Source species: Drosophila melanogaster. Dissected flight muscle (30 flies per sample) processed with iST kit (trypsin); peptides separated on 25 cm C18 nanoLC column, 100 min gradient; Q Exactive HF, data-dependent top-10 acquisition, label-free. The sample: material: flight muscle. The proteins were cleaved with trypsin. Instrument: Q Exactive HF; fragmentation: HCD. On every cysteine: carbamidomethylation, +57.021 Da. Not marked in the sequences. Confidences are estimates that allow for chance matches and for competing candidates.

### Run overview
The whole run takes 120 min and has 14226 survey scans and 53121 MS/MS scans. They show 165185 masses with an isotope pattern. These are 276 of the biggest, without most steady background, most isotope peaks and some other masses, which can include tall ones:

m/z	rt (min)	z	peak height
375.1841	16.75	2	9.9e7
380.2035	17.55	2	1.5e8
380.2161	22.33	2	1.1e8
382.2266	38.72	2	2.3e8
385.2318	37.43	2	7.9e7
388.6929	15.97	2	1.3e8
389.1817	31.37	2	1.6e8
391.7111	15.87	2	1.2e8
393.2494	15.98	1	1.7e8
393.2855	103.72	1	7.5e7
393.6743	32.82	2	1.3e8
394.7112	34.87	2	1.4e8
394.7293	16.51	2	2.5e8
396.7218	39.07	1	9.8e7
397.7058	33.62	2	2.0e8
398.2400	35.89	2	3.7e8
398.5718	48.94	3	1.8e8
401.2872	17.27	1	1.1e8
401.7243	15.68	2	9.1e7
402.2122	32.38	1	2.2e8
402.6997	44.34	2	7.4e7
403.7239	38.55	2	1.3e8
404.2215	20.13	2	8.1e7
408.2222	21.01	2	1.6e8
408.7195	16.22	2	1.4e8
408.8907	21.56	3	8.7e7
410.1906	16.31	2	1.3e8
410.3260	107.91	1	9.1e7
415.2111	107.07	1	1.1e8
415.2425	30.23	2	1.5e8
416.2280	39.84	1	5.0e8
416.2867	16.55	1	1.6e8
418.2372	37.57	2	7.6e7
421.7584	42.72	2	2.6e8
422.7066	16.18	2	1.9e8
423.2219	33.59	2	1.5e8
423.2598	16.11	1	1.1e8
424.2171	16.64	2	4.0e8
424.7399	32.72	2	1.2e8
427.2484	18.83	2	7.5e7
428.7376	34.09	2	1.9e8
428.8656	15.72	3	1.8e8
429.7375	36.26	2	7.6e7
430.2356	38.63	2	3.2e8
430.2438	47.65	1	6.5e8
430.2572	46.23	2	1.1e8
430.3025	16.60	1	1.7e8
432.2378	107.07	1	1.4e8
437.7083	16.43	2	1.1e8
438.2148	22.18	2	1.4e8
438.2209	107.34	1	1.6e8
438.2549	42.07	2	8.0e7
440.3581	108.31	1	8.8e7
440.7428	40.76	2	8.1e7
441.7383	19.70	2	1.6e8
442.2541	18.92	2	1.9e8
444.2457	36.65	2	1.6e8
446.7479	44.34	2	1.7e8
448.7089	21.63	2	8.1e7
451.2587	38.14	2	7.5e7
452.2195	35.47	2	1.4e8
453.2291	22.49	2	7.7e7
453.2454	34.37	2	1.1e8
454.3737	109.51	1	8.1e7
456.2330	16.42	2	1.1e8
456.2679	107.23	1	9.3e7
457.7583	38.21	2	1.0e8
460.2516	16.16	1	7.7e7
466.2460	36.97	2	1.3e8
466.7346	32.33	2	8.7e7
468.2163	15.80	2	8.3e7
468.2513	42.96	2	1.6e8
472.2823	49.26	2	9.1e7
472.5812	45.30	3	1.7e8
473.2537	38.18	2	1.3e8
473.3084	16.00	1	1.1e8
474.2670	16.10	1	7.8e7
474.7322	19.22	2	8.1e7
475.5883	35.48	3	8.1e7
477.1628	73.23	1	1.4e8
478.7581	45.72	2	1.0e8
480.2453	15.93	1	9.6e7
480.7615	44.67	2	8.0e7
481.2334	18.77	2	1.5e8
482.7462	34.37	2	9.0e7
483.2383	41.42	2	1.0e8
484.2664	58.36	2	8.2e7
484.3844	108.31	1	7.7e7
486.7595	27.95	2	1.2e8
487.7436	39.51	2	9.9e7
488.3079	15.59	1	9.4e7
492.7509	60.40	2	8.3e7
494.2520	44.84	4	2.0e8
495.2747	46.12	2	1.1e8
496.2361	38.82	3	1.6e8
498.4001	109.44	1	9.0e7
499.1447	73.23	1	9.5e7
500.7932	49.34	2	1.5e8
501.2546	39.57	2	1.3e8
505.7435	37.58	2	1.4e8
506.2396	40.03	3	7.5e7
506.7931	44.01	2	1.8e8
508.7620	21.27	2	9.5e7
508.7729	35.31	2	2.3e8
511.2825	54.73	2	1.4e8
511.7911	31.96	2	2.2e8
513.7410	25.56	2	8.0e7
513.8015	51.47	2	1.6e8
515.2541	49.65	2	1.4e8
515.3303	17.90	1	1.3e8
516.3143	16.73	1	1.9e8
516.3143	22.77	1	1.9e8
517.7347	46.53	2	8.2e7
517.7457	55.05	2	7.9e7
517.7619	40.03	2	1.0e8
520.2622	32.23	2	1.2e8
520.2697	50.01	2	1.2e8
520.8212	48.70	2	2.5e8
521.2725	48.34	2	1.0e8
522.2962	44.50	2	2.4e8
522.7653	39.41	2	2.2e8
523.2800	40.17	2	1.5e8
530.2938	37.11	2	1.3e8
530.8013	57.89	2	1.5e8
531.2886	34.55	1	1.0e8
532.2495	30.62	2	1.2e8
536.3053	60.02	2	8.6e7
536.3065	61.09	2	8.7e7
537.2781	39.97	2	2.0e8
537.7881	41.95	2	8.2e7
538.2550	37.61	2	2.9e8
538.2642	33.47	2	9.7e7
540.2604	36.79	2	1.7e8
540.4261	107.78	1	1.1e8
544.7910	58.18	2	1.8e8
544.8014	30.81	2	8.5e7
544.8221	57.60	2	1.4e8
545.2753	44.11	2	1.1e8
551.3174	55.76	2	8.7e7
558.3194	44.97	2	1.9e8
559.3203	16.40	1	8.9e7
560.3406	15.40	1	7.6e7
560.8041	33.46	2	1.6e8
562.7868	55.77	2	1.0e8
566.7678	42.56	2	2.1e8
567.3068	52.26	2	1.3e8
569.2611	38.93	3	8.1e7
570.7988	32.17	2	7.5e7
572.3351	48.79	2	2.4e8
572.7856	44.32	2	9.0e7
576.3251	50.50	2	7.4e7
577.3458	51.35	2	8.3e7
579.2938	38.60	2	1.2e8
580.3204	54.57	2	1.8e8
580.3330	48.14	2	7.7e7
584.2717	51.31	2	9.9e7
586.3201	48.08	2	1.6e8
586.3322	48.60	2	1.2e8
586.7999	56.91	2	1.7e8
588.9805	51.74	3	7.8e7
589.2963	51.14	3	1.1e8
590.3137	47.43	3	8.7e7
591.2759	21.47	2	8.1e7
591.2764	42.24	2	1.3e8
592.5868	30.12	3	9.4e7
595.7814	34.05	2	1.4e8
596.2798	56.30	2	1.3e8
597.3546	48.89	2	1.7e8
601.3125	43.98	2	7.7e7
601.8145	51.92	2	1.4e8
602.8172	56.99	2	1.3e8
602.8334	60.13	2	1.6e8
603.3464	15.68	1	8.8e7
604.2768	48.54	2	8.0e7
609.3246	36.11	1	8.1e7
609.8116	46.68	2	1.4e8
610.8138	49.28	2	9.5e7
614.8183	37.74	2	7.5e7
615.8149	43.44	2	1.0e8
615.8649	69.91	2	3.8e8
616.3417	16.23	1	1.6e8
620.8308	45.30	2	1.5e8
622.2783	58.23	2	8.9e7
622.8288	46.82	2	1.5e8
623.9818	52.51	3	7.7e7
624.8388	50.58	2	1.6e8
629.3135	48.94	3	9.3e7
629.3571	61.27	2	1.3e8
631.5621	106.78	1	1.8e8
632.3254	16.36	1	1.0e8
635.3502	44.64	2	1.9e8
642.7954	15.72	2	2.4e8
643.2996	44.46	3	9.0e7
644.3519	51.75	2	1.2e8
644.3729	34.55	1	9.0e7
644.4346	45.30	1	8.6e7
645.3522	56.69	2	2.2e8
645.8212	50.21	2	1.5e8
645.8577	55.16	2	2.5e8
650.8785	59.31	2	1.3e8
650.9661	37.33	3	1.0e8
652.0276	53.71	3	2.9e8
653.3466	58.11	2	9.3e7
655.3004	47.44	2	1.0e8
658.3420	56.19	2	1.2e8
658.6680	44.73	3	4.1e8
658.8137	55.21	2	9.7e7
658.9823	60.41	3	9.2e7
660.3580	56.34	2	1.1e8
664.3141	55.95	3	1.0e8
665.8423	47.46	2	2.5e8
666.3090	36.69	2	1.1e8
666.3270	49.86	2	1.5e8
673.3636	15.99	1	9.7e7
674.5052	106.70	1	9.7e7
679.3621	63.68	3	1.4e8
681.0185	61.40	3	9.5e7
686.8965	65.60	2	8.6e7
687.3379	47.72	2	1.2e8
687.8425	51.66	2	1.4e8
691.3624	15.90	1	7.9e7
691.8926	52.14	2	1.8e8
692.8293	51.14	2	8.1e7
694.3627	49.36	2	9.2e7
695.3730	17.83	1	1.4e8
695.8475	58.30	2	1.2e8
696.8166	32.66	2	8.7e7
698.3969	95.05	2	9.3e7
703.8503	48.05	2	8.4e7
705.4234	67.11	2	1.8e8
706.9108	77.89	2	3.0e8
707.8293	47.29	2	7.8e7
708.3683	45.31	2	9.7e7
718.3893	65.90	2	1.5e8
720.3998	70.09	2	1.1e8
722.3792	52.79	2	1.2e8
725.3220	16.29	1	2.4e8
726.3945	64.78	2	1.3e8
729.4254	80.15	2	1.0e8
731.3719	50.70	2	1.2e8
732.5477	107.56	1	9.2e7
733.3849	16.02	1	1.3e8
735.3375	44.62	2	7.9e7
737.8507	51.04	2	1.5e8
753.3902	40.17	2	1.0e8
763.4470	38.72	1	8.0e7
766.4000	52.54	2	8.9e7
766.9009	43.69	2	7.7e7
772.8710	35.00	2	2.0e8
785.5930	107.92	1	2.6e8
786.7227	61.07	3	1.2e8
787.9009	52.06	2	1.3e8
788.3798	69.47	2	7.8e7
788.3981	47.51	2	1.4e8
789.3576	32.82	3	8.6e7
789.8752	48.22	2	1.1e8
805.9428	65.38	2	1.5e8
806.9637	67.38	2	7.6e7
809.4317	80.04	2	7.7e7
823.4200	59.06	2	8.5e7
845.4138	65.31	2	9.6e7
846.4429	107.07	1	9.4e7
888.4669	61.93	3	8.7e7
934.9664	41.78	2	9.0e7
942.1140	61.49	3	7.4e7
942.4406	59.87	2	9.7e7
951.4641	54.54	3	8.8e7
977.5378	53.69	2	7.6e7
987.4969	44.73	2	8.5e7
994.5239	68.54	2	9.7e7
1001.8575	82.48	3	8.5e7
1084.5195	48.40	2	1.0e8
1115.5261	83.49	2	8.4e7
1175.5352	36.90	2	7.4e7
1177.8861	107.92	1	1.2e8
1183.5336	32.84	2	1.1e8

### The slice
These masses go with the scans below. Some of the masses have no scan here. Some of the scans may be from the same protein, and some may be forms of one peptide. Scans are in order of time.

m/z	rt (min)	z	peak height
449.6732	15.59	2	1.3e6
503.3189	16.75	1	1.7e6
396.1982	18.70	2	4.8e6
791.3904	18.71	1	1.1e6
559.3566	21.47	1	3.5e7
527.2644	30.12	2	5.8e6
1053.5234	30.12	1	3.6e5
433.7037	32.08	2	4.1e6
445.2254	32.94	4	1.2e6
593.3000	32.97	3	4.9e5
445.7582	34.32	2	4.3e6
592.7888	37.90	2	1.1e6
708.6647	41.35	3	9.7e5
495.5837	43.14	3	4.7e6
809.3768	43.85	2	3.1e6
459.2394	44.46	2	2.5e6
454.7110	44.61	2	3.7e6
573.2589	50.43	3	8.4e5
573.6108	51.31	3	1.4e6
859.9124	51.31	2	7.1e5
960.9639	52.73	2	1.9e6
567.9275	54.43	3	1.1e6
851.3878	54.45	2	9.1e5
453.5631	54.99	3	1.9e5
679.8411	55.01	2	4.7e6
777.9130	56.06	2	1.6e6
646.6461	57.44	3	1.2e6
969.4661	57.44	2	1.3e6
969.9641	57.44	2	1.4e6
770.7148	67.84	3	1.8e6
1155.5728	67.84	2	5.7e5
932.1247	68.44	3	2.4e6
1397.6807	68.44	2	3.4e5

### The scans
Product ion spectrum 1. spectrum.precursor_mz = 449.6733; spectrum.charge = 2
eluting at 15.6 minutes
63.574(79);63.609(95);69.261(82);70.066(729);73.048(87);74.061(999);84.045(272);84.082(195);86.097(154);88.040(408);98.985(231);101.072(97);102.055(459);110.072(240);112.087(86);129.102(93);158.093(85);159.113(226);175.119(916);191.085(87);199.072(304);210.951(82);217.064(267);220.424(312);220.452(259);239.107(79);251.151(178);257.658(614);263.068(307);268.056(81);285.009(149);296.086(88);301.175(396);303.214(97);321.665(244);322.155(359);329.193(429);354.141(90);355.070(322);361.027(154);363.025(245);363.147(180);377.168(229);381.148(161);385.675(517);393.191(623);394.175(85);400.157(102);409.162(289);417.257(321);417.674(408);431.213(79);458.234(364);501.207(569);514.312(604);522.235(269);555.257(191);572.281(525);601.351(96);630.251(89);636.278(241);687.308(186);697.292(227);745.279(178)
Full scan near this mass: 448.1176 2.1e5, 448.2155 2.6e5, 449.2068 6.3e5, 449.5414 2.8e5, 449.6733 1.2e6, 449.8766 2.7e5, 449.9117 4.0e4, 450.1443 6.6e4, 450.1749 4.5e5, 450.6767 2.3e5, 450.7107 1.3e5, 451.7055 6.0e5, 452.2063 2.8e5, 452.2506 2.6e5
Annotated peaks: 84.045: imm(E-H2O); 88.040: imm(D); 102.055: imm(E); 112.087: imm(R-NH3); 158.093: y1-NH3; 175.119: y1; 199.072: b2-CH4SO; 263.068: b2; 322.155: y2; 329.193: y3-CH4SO; 393.191: y3; 417.674: prec-CH4SO²⁺; 458.234: y4-CH4SO; 522.235: y4; 572.281: y5-CH4SO; 636.278: y5; 687.308: y6-CH4SO
Candidate: M(+15.99)DNEAM(+15.99)R
Conf.: very strong
Protein: Bent, isoform I (bt, L0MN91)

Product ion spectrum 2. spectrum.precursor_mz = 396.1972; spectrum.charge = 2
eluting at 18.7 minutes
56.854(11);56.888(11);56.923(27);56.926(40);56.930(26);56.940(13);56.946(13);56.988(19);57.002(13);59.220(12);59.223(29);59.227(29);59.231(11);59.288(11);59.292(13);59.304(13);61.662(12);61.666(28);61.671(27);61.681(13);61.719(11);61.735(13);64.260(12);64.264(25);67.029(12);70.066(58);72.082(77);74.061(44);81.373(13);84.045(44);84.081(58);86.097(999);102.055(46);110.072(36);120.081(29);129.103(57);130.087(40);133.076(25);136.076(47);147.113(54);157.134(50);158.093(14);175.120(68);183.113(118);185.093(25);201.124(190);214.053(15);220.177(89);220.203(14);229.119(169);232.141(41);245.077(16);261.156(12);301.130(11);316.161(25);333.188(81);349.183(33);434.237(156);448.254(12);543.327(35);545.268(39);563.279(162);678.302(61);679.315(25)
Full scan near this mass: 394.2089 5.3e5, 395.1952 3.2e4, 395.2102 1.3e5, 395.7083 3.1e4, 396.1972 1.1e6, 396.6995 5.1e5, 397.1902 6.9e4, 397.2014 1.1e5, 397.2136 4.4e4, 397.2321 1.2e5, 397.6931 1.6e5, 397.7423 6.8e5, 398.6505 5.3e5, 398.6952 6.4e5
Annotated peaks: 74.061: imm(T); 84.045: imm(E-H2O); 86.097: imm(L/I); 102.055: imm(E); 158.093: y1-NH3; 175.120: y1; 201.124: a2; 229.119: b2; 232.141: y2; 245.077: int DE; 316.161: y3-NH3; 333.188: y3; 434.237: y4; 545.268: y5-H2O; 563.279: y5; 678.302: y6
Candidate: LDETTGR
Conf.: very strong
Protein: Bent, isoform I (bt, L0MN91)

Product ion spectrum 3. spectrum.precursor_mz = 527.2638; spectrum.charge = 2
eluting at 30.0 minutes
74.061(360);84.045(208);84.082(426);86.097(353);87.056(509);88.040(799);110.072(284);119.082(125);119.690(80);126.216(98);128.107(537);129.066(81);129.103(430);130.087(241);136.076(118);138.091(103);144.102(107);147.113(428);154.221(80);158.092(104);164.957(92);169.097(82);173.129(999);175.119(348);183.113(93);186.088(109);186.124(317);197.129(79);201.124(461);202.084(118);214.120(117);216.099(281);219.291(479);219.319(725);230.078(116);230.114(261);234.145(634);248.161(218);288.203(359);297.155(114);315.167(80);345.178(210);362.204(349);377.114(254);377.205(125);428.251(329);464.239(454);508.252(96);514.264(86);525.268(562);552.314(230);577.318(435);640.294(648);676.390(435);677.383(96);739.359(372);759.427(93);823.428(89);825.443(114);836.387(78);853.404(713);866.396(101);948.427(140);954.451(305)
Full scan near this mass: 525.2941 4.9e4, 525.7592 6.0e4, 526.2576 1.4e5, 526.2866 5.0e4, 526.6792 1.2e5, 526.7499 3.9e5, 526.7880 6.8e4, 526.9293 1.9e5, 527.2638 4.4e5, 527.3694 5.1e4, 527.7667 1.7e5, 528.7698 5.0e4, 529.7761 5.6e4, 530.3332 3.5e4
Annotated peaks: 74.061: imm(T); 84.082: imm(K-NH3); 87.056: imm(N); 88.040: imm(D); 129.103: y1-H2O; 130.087: y1-NH3; 136.076: imm(Y); 147.113: y1; 173.129: a2; 183.113: b2-H2O; 201.124: b2; 248.161: y2; 297.155: b3-H2O; 315.167: b3; 345.178: y3-NH3; 362.204: y3; 525.268: y4; 640.294: y5; 739.359: y6; 836.387: y7-NH3; 853.404: y7; 954.451: y8
Candidate: VTNVDYNTK
Conf.: very strong
Protein: Bent, isoform I (bt, L0MN91)
Probably mixed in: NDM(+15.99)VLTESK (2+, m/z 526.75): 230.078: b2; 234.145: y2; 377.114: b3; 464.239: y4; 577.318: y5; 676.390: y6; 823.428: y7

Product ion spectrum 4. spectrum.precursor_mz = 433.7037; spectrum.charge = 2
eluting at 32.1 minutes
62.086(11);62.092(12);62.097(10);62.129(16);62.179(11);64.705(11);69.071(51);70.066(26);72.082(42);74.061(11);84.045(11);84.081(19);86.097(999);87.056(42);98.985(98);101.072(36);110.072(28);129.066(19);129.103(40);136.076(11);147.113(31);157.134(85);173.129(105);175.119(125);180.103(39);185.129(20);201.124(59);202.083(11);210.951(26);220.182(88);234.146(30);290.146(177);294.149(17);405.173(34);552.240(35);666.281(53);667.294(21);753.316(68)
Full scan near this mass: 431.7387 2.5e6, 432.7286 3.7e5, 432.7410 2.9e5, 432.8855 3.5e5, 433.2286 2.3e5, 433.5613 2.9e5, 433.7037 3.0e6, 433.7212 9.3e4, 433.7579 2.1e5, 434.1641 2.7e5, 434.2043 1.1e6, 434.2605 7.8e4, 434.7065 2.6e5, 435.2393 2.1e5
Annotated peaks: 86.097: imm(L/I); 87.056: imm(N); 173.129: a2; 175.119: y1; 201.124: b2; 202.083: int SN; 290.146: y2; 405.173: y3; 552.240: y4; 666.281: y5; 753.316: y6
Candidate: ISNFDDR
Conf.: very strong
Protein: Bent, isoform I (bt, L0MN91)

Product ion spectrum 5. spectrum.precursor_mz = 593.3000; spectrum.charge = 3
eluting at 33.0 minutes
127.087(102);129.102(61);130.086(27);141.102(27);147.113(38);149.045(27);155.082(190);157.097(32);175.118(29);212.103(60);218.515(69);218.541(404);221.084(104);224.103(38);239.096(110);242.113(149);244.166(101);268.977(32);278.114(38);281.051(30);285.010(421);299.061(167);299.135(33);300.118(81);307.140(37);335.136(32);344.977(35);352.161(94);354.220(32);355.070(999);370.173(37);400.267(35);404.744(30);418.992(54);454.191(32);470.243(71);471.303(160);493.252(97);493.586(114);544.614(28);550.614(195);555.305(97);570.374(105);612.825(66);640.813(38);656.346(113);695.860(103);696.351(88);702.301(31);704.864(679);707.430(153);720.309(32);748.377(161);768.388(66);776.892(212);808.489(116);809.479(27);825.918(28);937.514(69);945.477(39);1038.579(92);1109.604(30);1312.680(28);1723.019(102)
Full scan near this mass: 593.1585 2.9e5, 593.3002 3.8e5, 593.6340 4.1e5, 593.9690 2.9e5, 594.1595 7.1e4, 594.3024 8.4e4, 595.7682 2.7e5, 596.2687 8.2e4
Annotated peaks: 129.102: y1-H2O; 130.086: y1-NH3; 147.113: y1; 212.103: int GPG; 224.103: int PGS-H2O; 242.113: int PGS; 244.166: y2; 299.135: int GPGS; 300.118: int PSD; 352.161: b5-H2O; 354.220: y6²⁺; 370.173: b5; 400.267: y3; 404.744: y7²⁺; 471.303: y4; 550.614: y16³⁺; 555.305: y10²⁺; 570.374: y5; 612.825: y11²⁺; 656.346: y12²⁺; 695.860: y13-H2O²⁺; 696.351: y13-NH3²⁺; 704.864: y13²⁺; 707.430: y6; 748.377: y14²⁺; 768.388: y15-NH3²⁺; 776.892: y15²⁺; 808.489: y7; 937.514: y8; 1038.579: y9; 1109.604: y10
Candidate: AGPGSPSDATETHVARPK
Conf.: very strong
Protein: Bent, isoform I (bt, L0MN91)

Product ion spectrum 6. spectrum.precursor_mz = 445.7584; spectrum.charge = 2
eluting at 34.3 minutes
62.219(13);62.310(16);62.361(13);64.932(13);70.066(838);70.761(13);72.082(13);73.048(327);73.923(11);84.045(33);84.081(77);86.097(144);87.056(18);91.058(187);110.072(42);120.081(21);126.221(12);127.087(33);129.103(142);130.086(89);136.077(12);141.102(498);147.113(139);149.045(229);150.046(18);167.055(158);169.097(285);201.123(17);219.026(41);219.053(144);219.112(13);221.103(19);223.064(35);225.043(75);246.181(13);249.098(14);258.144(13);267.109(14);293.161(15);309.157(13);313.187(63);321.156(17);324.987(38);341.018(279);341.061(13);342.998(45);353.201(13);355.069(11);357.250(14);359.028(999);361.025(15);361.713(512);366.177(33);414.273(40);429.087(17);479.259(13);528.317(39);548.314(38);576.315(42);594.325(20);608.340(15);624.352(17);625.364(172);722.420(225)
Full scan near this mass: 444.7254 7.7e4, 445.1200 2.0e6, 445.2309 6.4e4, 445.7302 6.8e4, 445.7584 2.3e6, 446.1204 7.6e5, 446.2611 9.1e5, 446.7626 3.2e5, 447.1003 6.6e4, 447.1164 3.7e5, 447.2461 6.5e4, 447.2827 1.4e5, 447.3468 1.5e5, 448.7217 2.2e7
Annotated peaks: 70.066: imm(P); 84.081: imm(K-NH3); 86.097: imm(L/I); 87.056: imm(N); 129.103: y1-H2O; 130.086: y1-NH3; 141.102: a2; 147.113: y1; 169.097: b2; 309.157: int PPN; 313.187: y6²⁺; 353.201: y7-NH3²⁺; 357.250: y3; 361.713: y7²⁺; 366.177: int PPNG; 414.273: y4; 479.259: int PNGPL; 528.317: y5; 576.315: int PPNGPL; 608.340: y6-NH3; 625.364: y6; 722.420: y7
Candidate: PAPPNGPLK
Conf.: very strong
Protein: Bent, isoform I (bt, L0MN91)

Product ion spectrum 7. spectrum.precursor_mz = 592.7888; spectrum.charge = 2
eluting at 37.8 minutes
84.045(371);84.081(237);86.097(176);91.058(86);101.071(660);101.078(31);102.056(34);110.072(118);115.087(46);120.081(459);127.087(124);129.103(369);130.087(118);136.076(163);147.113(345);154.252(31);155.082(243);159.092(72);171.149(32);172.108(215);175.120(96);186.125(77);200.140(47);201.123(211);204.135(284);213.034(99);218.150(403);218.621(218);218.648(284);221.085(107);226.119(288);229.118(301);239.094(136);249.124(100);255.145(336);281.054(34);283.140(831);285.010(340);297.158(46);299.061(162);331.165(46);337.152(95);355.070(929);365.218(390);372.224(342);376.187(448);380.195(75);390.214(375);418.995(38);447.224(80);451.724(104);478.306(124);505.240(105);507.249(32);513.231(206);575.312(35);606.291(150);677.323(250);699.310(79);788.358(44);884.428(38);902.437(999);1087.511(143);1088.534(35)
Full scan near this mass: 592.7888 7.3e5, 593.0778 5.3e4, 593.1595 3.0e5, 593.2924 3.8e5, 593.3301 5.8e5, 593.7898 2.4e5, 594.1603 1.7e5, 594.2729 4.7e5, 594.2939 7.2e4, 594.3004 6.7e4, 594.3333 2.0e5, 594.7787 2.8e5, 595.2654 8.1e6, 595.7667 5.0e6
Annotated peaks: 84.045: imm(Q-NH3); 84.081: imm(K-NH3); 101.071: imm(Q); 127.087: a2; 129.103: y1-H2O; 130.087: y1-NH3; 147.113: y1; 155.082: b2; 159.092: imm(W); 186.125: y2-H2O; 204.135: y2; 255.145: a3; 283.140: b3; 297.158: int PQA; 380.195: b4; 390.214: y3; 451.724: y8²⁺; 505.240: y4; 513.231: int PQATD; 606.291: y5; 677.323: y6; 699.310: int PQATDW; 788.358: y7-NH3; 884.428: y8-H2O; 902.437: y8; 1087.511: y10
Candidate: PGQPQATDWGK
Conf.: very strong
Protein: Bent, isoform I (bt, L0MN91)

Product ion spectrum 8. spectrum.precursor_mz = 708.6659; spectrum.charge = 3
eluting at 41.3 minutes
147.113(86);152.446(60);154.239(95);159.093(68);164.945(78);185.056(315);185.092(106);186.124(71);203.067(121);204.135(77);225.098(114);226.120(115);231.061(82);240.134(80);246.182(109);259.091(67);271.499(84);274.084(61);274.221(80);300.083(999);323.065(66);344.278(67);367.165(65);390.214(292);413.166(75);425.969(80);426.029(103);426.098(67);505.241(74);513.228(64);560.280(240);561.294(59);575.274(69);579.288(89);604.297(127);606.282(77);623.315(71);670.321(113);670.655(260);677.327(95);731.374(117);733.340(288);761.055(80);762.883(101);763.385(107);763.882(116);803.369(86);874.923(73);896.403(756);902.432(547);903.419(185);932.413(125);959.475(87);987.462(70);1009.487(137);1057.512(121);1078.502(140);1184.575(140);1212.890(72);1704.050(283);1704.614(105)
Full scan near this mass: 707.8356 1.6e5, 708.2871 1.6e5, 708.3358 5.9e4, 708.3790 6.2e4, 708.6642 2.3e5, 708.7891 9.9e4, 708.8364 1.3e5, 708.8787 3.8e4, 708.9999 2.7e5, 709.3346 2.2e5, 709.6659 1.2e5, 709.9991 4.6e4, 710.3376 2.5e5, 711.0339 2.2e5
Relative to scan 7, this peptide measures about 939.41 Da heavier. The peaks in common include that scan's y1, y2, y3, y4, y6 and y8.
Annotated peaks: 147.113: y1; 159.093: imm(W); 185.092: a2; 186.124: y2-H2O; 204.135: y2; 390.214: y3; 505.241: y4; 670.321: y18³⁺; 670.655: y18³⁺ 13C; 677.327: y6; 762.883: y14²⁺; 763.385: y14²⁺ 13C; 763.882: y14²⁺ 13C2; 874.923: y16²⁺; 902.432: y8; 1184.575: y11
Candidate: DPYSHPDKPGQPQATDWGK
Conf.: very strong
Protein: Bent, isoform I (bt, L0MN91)

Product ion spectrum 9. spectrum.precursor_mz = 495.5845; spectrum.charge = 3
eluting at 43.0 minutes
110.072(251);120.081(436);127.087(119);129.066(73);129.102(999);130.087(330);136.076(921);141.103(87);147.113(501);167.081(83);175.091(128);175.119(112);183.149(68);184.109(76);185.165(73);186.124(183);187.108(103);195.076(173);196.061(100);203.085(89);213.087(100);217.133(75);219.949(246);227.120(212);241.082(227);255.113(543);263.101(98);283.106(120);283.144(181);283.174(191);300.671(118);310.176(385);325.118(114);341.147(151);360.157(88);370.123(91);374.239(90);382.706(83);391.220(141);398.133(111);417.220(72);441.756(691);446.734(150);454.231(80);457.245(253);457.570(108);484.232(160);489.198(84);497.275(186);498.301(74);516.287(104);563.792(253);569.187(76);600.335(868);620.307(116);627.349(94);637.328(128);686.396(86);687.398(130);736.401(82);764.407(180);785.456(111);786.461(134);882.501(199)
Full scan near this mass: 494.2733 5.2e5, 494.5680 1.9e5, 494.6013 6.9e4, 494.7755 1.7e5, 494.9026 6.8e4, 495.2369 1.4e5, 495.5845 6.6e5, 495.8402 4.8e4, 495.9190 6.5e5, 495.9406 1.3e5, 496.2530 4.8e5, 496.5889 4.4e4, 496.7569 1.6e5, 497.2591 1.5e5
Annotated peaks: 120.081: imm(F); 129.102: y1-H2O; 130.087: y1-NH3; 147.113: y1; 184.109: a2; 195.076: b2-NH3; 300.671: y5²⁺; 341.147: int PEN; 360.157: int PFD; 374.239: y3; 441.756: y8²⁺; 454.231: int PENL; 457.570: y12³⁺; 489.198: int PFDE; 497.275: y9-H2O²⁺; 563.792: y10²⁺; 600.335: y5; 637.328: y11²⁺; 785.456: y7; 882.501: y8
Candidate: NPFDEPGKPENLK
Conf.: very strong
Protein: Bent, isoform I (bt, L0MN91)

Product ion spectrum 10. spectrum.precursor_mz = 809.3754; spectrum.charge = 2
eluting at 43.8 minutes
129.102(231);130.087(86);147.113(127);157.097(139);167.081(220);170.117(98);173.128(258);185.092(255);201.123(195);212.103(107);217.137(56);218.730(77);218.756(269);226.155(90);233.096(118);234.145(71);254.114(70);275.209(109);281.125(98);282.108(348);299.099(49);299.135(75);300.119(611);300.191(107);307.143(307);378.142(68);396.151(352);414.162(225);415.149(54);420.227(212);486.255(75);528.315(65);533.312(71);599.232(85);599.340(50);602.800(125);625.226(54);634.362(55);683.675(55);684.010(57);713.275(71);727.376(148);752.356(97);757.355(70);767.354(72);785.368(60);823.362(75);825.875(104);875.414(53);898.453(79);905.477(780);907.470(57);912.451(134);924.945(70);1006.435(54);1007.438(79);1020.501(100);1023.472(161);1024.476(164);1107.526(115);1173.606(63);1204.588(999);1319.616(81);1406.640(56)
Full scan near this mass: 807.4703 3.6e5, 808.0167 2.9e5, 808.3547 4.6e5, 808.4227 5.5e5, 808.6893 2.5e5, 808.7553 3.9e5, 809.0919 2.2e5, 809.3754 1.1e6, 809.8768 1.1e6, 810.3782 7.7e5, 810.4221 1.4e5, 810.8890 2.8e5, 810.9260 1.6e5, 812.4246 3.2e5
Annotated peaks: 129.102: y1-H2O; 130.087: y1-NH3; 147.113: y1; 157.097: int PS-CO; 167.081: int PS-H2O; 185.092: int PS; 212.103: b3; 281.125: b4-H2O; 282.108: int PSD-H2O; 299.135: b4; 300.119: int PSD; 307.143: y2; 396.151: b5-H2O; 414.162: b5; 415.149: int DPSD; 420.227: y3; 486.255: int PSSTI; 533.312: y4; 599.232: int PSDPSD; 599.340: int PSSTII; 602.800: y11²⁺; 634.362: y5; 713.275: b8; 752.356: y14²⁺; 905.477: y8; 1020.501: y9; 1107.526: y10; 1204.588: y11; 1319.616: y12; 1406.640: y13
Candidate: GGPSDPSDPSSTIICK
Conf.: very strong
Protein: Bent, isoform I (bt, L0MN91)

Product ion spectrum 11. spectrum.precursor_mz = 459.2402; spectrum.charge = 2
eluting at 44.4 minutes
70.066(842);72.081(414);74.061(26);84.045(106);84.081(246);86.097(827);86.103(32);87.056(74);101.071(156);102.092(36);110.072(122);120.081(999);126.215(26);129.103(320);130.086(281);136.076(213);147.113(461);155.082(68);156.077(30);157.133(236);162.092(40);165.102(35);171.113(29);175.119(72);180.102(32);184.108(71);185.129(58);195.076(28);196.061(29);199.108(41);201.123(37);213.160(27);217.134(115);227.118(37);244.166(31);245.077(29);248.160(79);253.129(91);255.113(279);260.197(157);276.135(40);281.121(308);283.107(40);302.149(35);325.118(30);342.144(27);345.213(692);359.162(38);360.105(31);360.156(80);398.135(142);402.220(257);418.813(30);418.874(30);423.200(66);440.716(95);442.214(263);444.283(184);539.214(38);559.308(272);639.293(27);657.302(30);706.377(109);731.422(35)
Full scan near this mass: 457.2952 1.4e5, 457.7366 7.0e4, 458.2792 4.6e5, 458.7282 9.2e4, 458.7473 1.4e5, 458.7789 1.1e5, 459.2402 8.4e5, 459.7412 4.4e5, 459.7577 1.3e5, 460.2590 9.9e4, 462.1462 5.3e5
Annotated peaks: 70.066: imm(P); 72.081: imm(V); 74.061: imm(T); 84.081: imm(K-NH3); 87.056: a1; 120.081: imm(F); 129.103: y1-H2O; 130.086: y1-NH3; 147.113: y1; 171.113: int PT-CO; 184.108: a2; 195.076: b2-NH3; 199.108: int PT; 248.160: y2; 342.144: b3-NH3; 345.213: y3; 360.156: int PFD; 402.220: y7²⁺; 444.283: y4; 559.308: y5; 706.377: y6
Candidate: NPFDVPTK
Conf.: very strong
Protein: Bent, isoform I (bt, L0MN91)

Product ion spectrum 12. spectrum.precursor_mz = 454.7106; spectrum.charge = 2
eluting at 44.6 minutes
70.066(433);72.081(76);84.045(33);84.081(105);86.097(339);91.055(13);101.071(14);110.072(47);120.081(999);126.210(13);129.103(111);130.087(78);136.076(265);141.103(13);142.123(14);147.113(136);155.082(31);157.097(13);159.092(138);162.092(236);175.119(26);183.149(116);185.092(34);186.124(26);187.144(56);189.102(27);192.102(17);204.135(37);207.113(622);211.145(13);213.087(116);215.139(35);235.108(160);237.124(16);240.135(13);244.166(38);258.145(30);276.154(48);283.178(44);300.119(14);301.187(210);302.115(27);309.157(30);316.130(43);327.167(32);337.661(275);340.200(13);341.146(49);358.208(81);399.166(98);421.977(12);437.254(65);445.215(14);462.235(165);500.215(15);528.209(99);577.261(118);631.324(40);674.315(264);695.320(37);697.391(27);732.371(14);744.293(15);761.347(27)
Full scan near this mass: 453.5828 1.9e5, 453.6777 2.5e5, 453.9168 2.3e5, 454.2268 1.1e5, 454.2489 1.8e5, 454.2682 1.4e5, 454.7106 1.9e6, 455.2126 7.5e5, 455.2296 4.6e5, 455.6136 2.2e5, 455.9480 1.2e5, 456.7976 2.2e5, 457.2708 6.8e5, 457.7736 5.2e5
Annotated peaks: 70.066: imm(P); 84.045: imm(E-H2O); 84.081: imm(K-NH3); 120.081: imm(F); 129.103: y1-H2O; 130.087: y1-NH3; 147.113: y1; 157.097: int SP-CO; 159.092: imm(W); 185.092: int SP; 207.113: a2; 213.087: int PD; 235.108: b2; 258.145: y2-H2O; 276.154: y2; 300.119: int SPD; 302.115: int DW; 316.130: int WE; 337.661: y5²⁺; 399.166: int PDW; 462.235: y3; 528.209: int PDWE; 577.261: y4; 674.315: y5; 744.293: b6-H2O; 761.347: y6
Candidate: FSPDWEK
Conf.: very strong
Protein: Bent, isoform I (bt, L0MN91)

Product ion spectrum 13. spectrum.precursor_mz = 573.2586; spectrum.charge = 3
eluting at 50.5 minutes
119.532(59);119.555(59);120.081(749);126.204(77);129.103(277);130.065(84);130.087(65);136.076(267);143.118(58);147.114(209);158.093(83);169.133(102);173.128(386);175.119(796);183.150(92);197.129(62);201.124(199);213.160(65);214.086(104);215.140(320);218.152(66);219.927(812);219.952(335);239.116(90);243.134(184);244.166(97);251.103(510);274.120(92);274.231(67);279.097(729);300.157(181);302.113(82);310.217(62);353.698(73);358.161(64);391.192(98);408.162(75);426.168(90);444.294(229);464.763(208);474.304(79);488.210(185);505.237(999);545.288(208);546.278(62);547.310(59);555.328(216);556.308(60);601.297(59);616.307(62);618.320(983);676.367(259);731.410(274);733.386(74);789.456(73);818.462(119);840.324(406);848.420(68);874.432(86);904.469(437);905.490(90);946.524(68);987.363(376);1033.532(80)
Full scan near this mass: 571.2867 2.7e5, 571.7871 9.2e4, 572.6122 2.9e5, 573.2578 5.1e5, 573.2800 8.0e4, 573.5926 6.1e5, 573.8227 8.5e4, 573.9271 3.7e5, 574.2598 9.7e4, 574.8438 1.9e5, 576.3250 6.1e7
Annotated peaks: 158.093: y1-NH3; 175.119: y1; 274.120: a2; 302.113: b2; 391.192: y3; 488.210: y4-NH3; 505.237: y4; 601.297: y5-NH3; 618.320: y5; 731.410: y6; 840.324: b7; 987.363: b8
Candidate: DWTHEGNM(+15.99)IINTDR
Conf.: very strong
Protein: Bent, isoform I (bt, L0MN91)
Probably mixed in: LEDLSDSIVR (2+, m/z 573.80): 243.134: b2; 358.161: b3; 474.304: y4; 676.367: y6; 904.469: y8

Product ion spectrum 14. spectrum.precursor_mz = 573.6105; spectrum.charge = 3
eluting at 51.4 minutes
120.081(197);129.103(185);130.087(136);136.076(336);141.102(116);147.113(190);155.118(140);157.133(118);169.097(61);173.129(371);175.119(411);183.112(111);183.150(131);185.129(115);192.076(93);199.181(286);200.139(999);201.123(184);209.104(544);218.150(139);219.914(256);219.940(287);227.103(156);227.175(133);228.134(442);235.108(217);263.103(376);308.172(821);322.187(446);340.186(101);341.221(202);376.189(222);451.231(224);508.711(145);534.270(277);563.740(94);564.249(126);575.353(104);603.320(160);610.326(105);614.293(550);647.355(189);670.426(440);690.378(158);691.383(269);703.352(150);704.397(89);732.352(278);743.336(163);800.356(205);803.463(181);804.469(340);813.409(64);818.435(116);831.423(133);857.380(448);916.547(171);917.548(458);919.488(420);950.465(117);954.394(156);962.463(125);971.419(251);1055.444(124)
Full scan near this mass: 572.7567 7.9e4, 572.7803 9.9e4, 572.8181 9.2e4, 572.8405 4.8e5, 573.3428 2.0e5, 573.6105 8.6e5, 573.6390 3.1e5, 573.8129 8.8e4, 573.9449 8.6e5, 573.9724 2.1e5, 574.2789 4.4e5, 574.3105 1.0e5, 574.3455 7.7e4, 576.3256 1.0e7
Annotated peaks: 120.081: imm(F); 136.076: imm(Y); 175.119: y1; 209.104: b2; 308.172: b3; 322.187: y2; 340.186: int PEL; 451.231: y3; 534.270: b5; 614.293: y4; 647.355: b6; 743.336: y5; 800.356: y6; 857.380: y7; 954.394: y8-NH3; 971.419: y8; 1055.444: y9-NH3
Candidate: AHVPELTNGGEYEFR
Conf.: very strong
Protein: Bent, isoform I (bt, L0MN91)
Probably mixed in: NIILSGVNSVK (2+, m/z 572.34): 147.113: y1; 228.134: b2; 341.221: b3; 690.378: y7; 803.463: y8; 916.547: y9

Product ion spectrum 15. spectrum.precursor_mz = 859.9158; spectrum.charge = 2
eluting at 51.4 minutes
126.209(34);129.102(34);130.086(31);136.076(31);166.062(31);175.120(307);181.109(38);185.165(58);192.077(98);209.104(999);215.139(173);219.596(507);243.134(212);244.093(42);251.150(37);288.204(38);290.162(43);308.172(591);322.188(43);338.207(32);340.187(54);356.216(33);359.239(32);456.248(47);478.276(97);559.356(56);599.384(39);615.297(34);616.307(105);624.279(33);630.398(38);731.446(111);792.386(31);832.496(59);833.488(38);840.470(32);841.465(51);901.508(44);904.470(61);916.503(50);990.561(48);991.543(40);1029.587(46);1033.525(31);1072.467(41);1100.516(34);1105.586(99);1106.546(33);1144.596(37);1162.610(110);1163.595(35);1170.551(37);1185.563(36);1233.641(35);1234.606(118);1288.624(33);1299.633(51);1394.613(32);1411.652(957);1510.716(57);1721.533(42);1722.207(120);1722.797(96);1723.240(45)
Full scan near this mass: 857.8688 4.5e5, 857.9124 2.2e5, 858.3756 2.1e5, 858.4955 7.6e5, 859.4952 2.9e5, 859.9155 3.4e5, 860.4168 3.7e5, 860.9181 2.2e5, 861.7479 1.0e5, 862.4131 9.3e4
The same neutral mass as scan 14, at another charge and at about the same time. Shared peaks include that scan's b2, b3, y1 and y2.
Annotated peaks: 136.076: imm(Y); 175.120: y1; 181.109: a2; 209.104: b2; 215.139: int LT; 243.134: int EL; 244.093: int GGE; 290.162: b3-H2O; 308.172: b3; 322.188: y2; 340.187: int PEL; 1072.467: y9; 1185.563: y10; 1394.613: y12-NH3; 1411.652: y12; 1510.716: y13
Candidate: AHVPELTNGGEYEFR
Conf.: strong
Protein: Bent, isoform I (bt, L0MN91)

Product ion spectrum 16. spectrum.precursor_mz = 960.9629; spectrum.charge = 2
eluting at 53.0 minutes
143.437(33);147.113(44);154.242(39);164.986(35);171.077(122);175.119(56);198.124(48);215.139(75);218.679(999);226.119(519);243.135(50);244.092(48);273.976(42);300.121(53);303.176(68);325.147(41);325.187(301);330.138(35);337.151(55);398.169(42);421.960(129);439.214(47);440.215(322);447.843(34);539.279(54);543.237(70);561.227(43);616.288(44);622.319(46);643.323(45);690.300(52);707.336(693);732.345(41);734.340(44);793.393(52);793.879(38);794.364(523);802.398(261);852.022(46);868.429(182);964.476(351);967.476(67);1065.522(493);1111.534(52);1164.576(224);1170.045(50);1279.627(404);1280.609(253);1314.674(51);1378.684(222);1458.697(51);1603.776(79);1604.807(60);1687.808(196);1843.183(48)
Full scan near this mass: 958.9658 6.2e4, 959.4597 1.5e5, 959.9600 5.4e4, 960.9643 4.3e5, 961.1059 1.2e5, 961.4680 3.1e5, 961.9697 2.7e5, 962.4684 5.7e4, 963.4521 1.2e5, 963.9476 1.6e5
Annotated peaks: 147.113: y1; 171.077: b2-H2O; 198.124: int PQ-CO; 226.119: int PQ; 244.092: int NE; 300.121: b3-H2O; 325.187: int PQV; 398.169: int PGNE; 439.214: y3; 440.215: int PQVD; 539.279: int PQVDV; 543.237: b5; 561.227: int PGNEY; 690.300: y6-NH3; 707.336: y6; 793.393: y15-H2O²⁺; 793.879: y15-NH3²⁺; 794.364: y7; 802.398: y15²⁺; 964.476: y9; 1065.522: y10; 1164.576: y11; 1279.627: y12; 1378.684: y13; 1603.776: y15
Candidate: STEPQVDVTGLSPGNEYK
Conf.: very strong
Protein: Bent, isoform I (bt, L0MN91)

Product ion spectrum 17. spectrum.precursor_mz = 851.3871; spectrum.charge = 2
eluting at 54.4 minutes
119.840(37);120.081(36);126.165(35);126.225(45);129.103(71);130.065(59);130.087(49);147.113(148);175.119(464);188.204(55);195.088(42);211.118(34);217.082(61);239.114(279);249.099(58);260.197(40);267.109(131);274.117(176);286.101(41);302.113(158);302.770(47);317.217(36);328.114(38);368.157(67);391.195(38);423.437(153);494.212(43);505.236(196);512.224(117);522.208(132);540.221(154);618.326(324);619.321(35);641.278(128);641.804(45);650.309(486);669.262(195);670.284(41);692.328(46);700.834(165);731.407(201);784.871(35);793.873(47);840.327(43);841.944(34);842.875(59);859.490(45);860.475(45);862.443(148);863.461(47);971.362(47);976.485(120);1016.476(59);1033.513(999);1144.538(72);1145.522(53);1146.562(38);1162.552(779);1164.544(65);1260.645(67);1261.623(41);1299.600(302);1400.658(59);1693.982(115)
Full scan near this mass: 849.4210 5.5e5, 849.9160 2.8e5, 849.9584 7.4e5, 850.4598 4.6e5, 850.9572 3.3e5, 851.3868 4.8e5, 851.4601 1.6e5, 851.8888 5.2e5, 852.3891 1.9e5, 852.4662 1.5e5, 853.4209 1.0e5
Against scan 13, the neutral mass is about 15.99 Da lighter. The peaks in common include scan 13's b2, b7, y1, y3, y4, y5 and y6. Shifted by that mass: scan 13's b8 to 971.362.
Annotated peaks: 175.119: y1; 211.118: int TH-CO; 217.082: int TD; 239.114: int TH; 249.099: int HE-H2O; 267.109: int HE; 274.117: a2; 302.113: b2; 368.157: int THE; 391.195: y3; 505.236: y4; 512.224: a4; 522.208: b4-H2O; 540.221: b4; 618.326: y5; 641.804: y11-NH3²⁺; 650.309: y11²⁺; 669.262: b5; 692.328: y12-NH3²⁺; 700.834: y12²⁺; 731.407: y6; 784.871: y13-H2O²⁺; 793.873: y13²⁺; 840.327: b7; 842.875: prec-NH3²⁺; 862.443: y7; 971.362: b8; 976.485: y8; 1016.476: y9-NH3; 1033.513: y9; 1144.538: y10-H2O; 1145.522: y10-NH3; 1162.552: y10; 1299.600: y11; 1400.658: y12
Candidate: DWTHEGNMIINTDR
Conf.: very strong
Protein: Bent, isoform I (bt, L0MN91)

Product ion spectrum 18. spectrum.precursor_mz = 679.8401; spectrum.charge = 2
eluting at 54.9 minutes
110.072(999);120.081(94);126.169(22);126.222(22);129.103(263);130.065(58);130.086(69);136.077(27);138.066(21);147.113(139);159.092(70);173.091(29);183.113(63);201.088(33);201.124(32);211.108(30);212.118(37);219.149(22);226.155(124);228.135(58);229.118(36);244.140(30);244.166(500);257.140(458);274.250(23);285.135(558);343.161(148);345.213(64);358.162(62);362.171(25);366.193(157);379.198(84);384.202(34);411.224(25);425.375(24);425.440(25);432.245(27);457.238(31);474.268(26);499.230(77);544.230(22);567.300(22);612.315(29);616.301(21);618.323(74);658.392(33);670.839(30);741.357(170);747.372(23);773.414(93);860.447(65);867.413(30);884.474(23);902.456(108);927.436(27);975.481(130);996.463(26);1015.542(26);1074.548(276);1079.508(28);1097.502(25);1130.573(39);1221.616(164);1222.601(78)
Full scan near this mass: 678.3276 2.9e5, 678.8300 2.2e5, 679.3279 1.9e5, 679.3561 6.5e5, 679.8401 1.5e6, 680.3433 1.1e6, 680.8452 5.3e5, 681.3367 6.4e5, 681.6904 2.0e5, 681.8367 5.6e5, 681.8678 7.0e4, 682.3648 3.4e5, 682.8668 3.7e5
Annotated peaks: 110.072: imm(H); 120.081: imm(F); 129.103: y1-H2O; 130.086: y1-NH3; 147.113: y1; 159.092: imm(W); 201.124: int DL-CO; 226.155: y2-H2O; 229.118: int DL; 244.166: y2; 257.140: a2; 285.135: b2; 345.213: y3; 358.162: int DLE; 362.171: int FVD; 366.193: b3-H2O; 384.202: b3; 432.245: y4; 499.230: b4; 612.315: b5; 618.323: y5; 670.839: prec-H2O²⁺; 741.357: b6; 747.372: y6; 860.447: y7; 927.436: b7; 975.481: y8; 996.463: b8-H2O; 1074.548: y9; 1097.502: b9-H2O; 1221.616: y10
Candidate: HFVDLEWSTPK
Conf.: very strong
Protein: Bent, isoform I (bt, L0MN91)
Probably mixed in: LNDLEDALQQAK (2+, m/z 679.35): 228.135: b2; 343.161: b3; 474.268: y4; 658.392: y6; 773.414: y7; 902.456: y8; 1015.542: y9; 1130.573: y10

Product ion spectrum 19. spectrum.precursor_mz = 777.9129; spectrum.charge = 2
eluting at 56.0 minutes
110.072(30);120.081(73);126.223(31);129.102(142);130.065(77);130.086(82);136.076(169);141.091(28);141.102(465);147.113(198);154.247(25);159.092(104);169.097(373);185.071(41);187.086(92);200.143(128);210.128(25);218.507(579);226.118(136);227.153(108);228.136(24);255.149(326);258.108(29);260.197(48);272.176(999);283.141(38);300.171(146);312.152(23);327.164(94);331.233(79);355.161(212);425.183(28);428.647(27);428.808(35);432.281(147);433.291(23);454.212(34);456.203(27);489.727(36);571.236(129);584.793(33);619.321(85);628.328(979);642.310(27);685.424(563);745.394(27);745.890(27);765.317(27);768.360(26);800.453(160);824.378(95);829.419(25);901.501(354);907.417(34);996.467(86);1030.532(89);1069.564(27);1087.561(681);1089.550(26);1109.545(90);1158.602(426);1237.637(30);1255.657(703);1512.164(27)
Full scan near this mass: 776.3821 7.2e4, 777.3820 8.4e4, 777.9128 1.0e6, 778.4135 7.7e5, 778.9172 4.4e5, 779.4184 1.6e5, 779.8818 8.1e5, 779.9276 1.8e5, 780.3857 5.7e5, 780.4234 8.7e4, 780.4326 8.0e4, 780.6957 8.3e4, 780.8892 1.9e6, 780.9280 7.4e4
Annotated peaks: 129.102: y1-H2O; 130.086: y1-NH3; 141.102: int PA-CO; 147.113: y1; 159.092: imm(W); 169.097: int PA; 226.118: int PAG; 258.108: int AGE; 260.197: y2; 272.176: a2; 300.171: b2; 331.233: y3; 355.161: int PAGE; 432.281: y4; 571.236: int PAGETD; 619.321: y13-H2O²⁺; 628.328: y13²⁺; 685.424: y7; 800.453: y8; 901.501: y9; 1030.532: y10; 1069.564: y11-H2O; 1087.561: y11; 1158.602: y12; 1237.637: y13-H2O; 1255.657: y13
Candidate: WIPAGETDGPVTALK
Conf.: very strong
Protein: Bent, isoform I (bt, L0MN91)

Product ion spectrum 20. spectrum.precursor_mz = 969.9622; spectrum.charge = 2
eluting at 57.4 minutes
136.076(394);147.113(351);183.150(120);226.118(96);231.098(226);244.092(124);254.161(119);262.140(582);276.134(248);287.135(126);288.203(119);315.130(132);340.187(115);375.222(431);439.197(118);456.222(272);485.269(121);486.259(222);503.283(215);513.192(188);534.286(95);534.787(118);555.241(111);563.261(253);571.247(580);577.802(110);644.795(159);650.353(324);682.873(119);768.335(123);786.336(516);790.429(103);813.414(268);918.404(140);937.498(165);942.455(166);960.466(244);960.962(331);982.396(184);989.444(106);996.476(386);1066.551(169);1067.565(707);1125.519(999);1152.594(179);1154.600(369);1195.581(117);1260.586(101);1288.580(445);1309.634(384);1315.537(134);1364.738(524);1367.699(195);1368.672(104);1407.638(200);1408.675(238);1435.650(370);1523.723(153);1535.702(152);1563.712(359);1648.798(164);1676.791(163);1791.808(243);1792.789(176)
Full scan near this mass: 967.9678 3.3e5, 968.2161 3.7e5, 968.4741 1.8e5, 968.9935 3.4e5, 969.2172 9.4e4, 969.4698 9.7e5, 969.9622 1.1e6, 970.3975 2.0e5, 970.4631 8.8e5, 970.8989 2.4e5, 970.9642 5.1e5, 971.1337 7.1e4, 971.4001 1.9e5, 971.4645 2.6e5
Annotated peaks: 136.076: imm(Y); 147.113: y1; 254.161: b2; 262.140: y2; 276.134: int FQ; 340.187: int PIE; 375.222: y3; 439.197: b4-NH3; 456.222: b4; 485.269: y4-H2O; 486.259: y4-NH3; 503.283: y4; 563.261: b11²⁺; 571.247: b5; 644.795: b12²⁺; 650.353: y5; 768.335: b8-H2O; 786.336: b8; 813.414: y6; 942.455: y7; 960.466: prec-H2O²⁺; 960.962: prec-H2O²⁺ 13C; 996.476: b10; 1125.519: b11; 1152.594: y9; 1260.586: a12; 1288.580: b12; 1435.650: b13; 1563.712: b14; 1648.798: a15; 1676.791: b15; 1791.808: b16
Candidate: RPSDDGGTPIEYFQIDK selected as M+1
Conf.: strong
Protein: Bent, isoform I (bt, L0MN91)

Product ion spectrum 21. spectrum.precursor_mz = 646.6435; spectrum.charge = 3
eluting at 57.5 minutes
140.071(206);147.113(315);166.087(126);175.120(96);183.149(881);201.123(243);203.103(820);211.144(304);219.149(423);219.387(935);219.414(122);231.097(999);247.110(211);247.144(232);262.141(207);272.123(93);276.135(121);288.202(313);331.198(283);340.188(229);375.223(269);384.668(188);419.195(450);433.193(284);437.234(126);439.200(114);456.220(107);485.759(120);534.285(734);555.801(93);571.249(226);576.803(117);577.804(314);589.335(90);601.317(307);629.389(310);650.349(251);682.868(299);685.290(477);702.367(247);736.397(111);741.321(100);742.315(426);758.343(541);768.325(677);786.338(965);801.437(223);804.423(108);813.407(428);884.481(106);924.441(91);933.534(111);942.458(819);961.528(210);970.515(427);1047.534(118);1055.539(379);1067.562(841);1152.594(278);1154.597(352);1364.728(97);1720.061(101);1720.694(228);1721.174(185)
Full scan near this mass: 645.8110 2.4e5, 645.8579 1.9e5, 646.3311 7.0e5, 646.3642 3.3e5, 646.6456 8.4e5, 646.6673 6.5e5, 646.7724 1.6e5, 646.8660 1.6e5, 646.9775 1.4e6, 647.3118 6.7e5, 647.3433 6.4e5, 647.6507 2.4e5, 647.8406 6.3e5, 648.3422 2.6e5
Annotated peaks: 147.113: y1; 262.141: y2; 340.188: int PIE; 375.223: y3; 384.668: b8-H2O²⁺; 433.193: b9-H2O²⁺; 439.200: b4-NH3; 456.220: b4; 571.249: b5; 576.803: y9²⁺; 650.349: y5; 685.290: b7; 758.343: a8; 768.325: b8-H2O; 786.338: b8; 813.407: y6; 924.441: y7-H2O; 942.458: y7; 1055.539: y8; 1152.594: y9
Candidate: RPSDDGGTPIEYFQIDK
Conf.: strong
Protein: Bent, isoform I (bt, L0MN91)
Probably mixed in: TEVGDAPISPPHFTAELR (3+, m/z 646.33): 175.120: y1; 231.097: b2; 288.202: y2; 589.335: y5; 736.397: y6; 970.515: y8; 1067.562: y9; 1154.597: y10; 1364.728: y12

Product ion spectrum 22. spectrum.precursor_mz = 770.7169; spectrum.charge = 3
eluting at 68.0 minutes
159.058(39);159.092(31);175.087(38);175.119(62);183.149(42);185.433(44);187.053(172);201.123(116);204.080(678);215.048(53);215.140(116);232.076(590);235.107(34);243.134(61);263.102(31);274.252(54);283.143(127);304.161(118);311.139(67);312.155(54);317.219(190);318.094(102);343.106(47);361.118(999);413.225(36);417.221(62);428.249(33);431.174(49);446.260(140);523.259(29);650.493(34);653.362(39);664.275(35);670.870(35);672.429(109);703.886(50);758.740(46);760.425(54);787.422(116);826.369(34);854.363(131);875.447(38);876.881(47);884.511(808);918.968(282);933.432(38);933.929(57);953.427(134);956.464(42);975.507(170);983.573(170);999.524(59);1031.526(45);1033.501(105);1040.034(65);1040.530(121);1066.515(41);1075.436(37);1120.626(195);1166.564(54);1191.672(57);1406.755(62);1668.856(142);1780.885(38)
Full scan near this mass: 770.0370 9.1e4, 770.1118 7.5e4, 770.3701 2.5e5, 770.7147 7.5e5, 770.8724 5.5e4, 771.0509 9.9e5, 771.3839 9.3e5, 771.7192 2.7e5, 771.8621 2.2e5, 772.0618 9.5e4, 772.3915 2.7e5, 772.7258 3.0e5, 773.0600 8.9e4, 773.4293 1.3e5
Annotated peaks: 201.123: int IS; 204.080: a2; 215.140: int IT; 232.076: b2; 243.134: int EI; 312.155: int VPD; 317.219: y3; 318.094: int SDD; 343.106: b3-H2O; 361.118: b3; 428.249: y4-H2O; 431.174: int ISDD; 446.260: y4; 653.362: y12²⁺; 664.275: b12²⁺; 672.429: y6; 703.886: y13²⁺; 760.425: y14²⁺; 875.447: y16²⁺; 884.511: y8; 918.968: y17²⁺; 975.507: y18²⁺; 983.573: y9; 1031.526: y19-NH3²⁺; 1040.034: y19²⁺; 1040.530: y19²⁺ 13C; 1120.626: y10; 1191.672: y11; 1406.755: y13
Candidate: CAEISDDITNAHVPDLIEGLK
Conf.: very strong
Protein: Bent, isoform I (bt, L0MN91)

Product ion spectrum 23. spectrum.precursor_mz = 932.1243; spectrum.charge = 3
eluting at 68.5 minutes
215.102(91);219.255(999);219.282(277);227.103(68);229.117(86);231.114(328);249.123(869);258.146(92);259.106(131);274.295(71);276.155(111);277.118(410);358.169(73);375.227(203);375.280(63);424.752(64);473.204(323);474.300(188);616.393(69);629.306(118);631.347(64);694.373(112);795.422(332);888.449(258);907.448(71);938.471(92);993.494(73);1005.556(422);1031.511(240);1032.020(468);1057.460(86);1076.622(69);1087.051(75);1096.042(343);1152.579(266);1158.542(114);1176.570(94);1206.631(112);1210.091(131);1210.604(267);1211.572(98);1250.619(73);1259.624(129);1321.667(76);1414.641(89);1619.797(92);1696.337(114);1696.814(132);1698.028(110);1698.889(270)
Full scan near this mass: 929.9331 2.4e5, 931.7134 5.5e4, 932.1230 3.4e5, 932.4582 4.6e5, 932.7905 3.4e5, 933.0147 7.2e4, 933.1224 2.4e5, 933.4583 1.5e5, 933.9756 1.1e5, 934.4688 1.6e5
Annotated peaks: 215.102: int VD; 227.103: int PE; 229.117: int DL; 249.123: a2; 258.146: y2-H2O; 259.106: b2-H2O; 276.155: y2; 277.118: b2; 358.169: b3-H2O; 375.227: y3; 473.204: b4-H2O; 474.300: y4; 631.347: int PITGYV; 694.373: y6; 795.422: y7; 938.471: y18²⁺; 1005.556: y9; 1031.511: y19²⁺; 1032.020: y19²⁺ 13C; 1087.051: y20-H2O²⁺; 1096.042: y20²⁺; 1152.579: y21²⁺; 1158.542: b9-H2O; 1176.570: b9; 1206.631: y12; 1210.091: y22²⁺; 1250.619: y23-H2O²⁺; 1259.624: y23²⁺; 1321.667: y13
Candidate: EFVDLEWTRPEADGGSPITGYVVEK
Conf.: very strong
Protein: Bent, isoform I (bt, L0MN91)

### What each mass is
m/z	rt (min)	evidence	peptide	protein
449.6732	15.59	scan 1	M(+15.99)DNEAM(+15.99)R	Bent, isoform I (L0MN91)
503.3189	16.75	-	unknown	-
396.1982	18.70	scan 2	LDETTGR	Bent, isoform I (L0MN91)
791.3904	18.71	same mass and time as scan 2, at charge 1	LDETTGR	Bent, isoform I (L0MN91)
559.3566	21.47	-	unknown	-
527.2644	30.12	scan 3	VTNVDYNTK	Bent, isoform I (L0MN91)
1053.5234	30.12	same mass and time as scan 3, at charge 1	VTNVDYNTK	Bent, isoform I (L0MN91)
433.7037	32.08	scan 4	ISNFDDR	Bent, isoform I (L0MN91)
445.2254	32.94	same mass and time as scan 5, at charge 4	AGPGSPSDATETHVARPK	Bent, isoform I (L0MN91)
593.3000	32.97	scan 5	AGPGSPSDATETHVARPK	Bent, isoform I (L0MN91)
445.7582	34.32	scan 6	PAPPNGPLK	Bent, isoform I (L0MN91)
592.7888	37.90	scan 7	PGQPQATDWGK	Bent, isoform I (L0MN91)
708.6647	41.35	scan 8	DPYSHPDKPGQPQATDWGK	Bent, isoform I (L0MN91)
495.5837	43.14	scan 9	NPFDEPGKPENLK	Bent, isoform I (L0MN91)
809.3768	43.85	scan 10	GGPSDPSDPSSTIICK	Bent, isoform I (L0MN91)
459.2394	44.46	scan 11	NPFDVPTK	Bent, isoform I (L0MN91)
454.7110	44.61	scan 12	FSPDWEK	Bent, isoform I (L0MN91)
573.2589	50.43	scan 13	DWTHEGNM(+15.99)IINTDR	Bent, isoform I (L0MN91)
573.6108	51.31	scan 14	AHVPELTNGGEYEFR	Bent, isoform I (L0MN91)
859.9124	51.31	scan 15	AHVPELTNGGEYEFR	Bent, isoform I (L0MN91)
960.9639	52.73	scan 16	STEPQVDVTGLSPGNEYK	Bent, isoform I (L0MN91)
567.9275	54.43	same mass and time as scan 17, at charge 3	DWTHEGNMIINTDR	Bent, isoform I (L0MN91)
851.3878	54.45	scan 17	DWTHEGNMIINTDR	Bent, isoform I (L0MN91)
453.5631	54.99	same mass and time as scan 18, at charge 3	HFVDLEWSTPK	Bent, isoform I (L0MN91)
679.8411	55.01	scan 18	HFVDLEWSTPK	Bent, isoform I (L0MN91)
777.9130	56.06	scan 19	WIPAGETDGPVTALK	Bent, isoform I (L0MN91)
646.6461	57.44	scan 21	RPSDDGGTPIEYFQIDK	Bent, isoform I (L0MN91)
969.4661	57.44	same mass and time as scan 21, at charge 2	RPSDDGGTPIEYFQIDK	Bent, isoform I (L0MN91)
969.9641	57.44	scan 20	RPSDDGGTPIEYFQIDK selected as M+1	Bent, isoform I (L0MN91)
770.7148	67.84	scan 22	CAEISDDITNAHVPDLIEGLK	Bent, isoform I (L0MN91)
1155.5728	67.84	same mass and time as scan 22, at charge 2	CAEISDDITNAHVPDLIEGLK	Bent, isoform I (L0MN91)
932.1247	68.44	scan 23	EFVDLEWTRPEADGGSPITGYVVEK	Bent, isoform I (L0MN91)
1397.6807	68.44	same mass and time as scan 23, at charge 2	EFVDLEWTRPEADGGSPITGYVVEK	Bent, isoform I (L0MN91)

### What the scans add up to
- Scans 1, 2, 3, 4, 5, 6, 7, 8, 9, 10, 11, 12, 13, 14, 15, 16, 17, 18, 19, 20, 21, 22 and 23: 20 peptides of Bent, isoform I (bt, L0MN91). These scans cover residues 4735-4751, 4765-4782, 4807-4819, 4961-4969, 5006-5014, 5046-5067, 5103-5110, 5122-5146, 5150-5177, 5188-5205, 5242-5255, 5258-5264, 5343-5349, 5398-5427, 5461-5475 and 5482-5497 of its 8866 residues.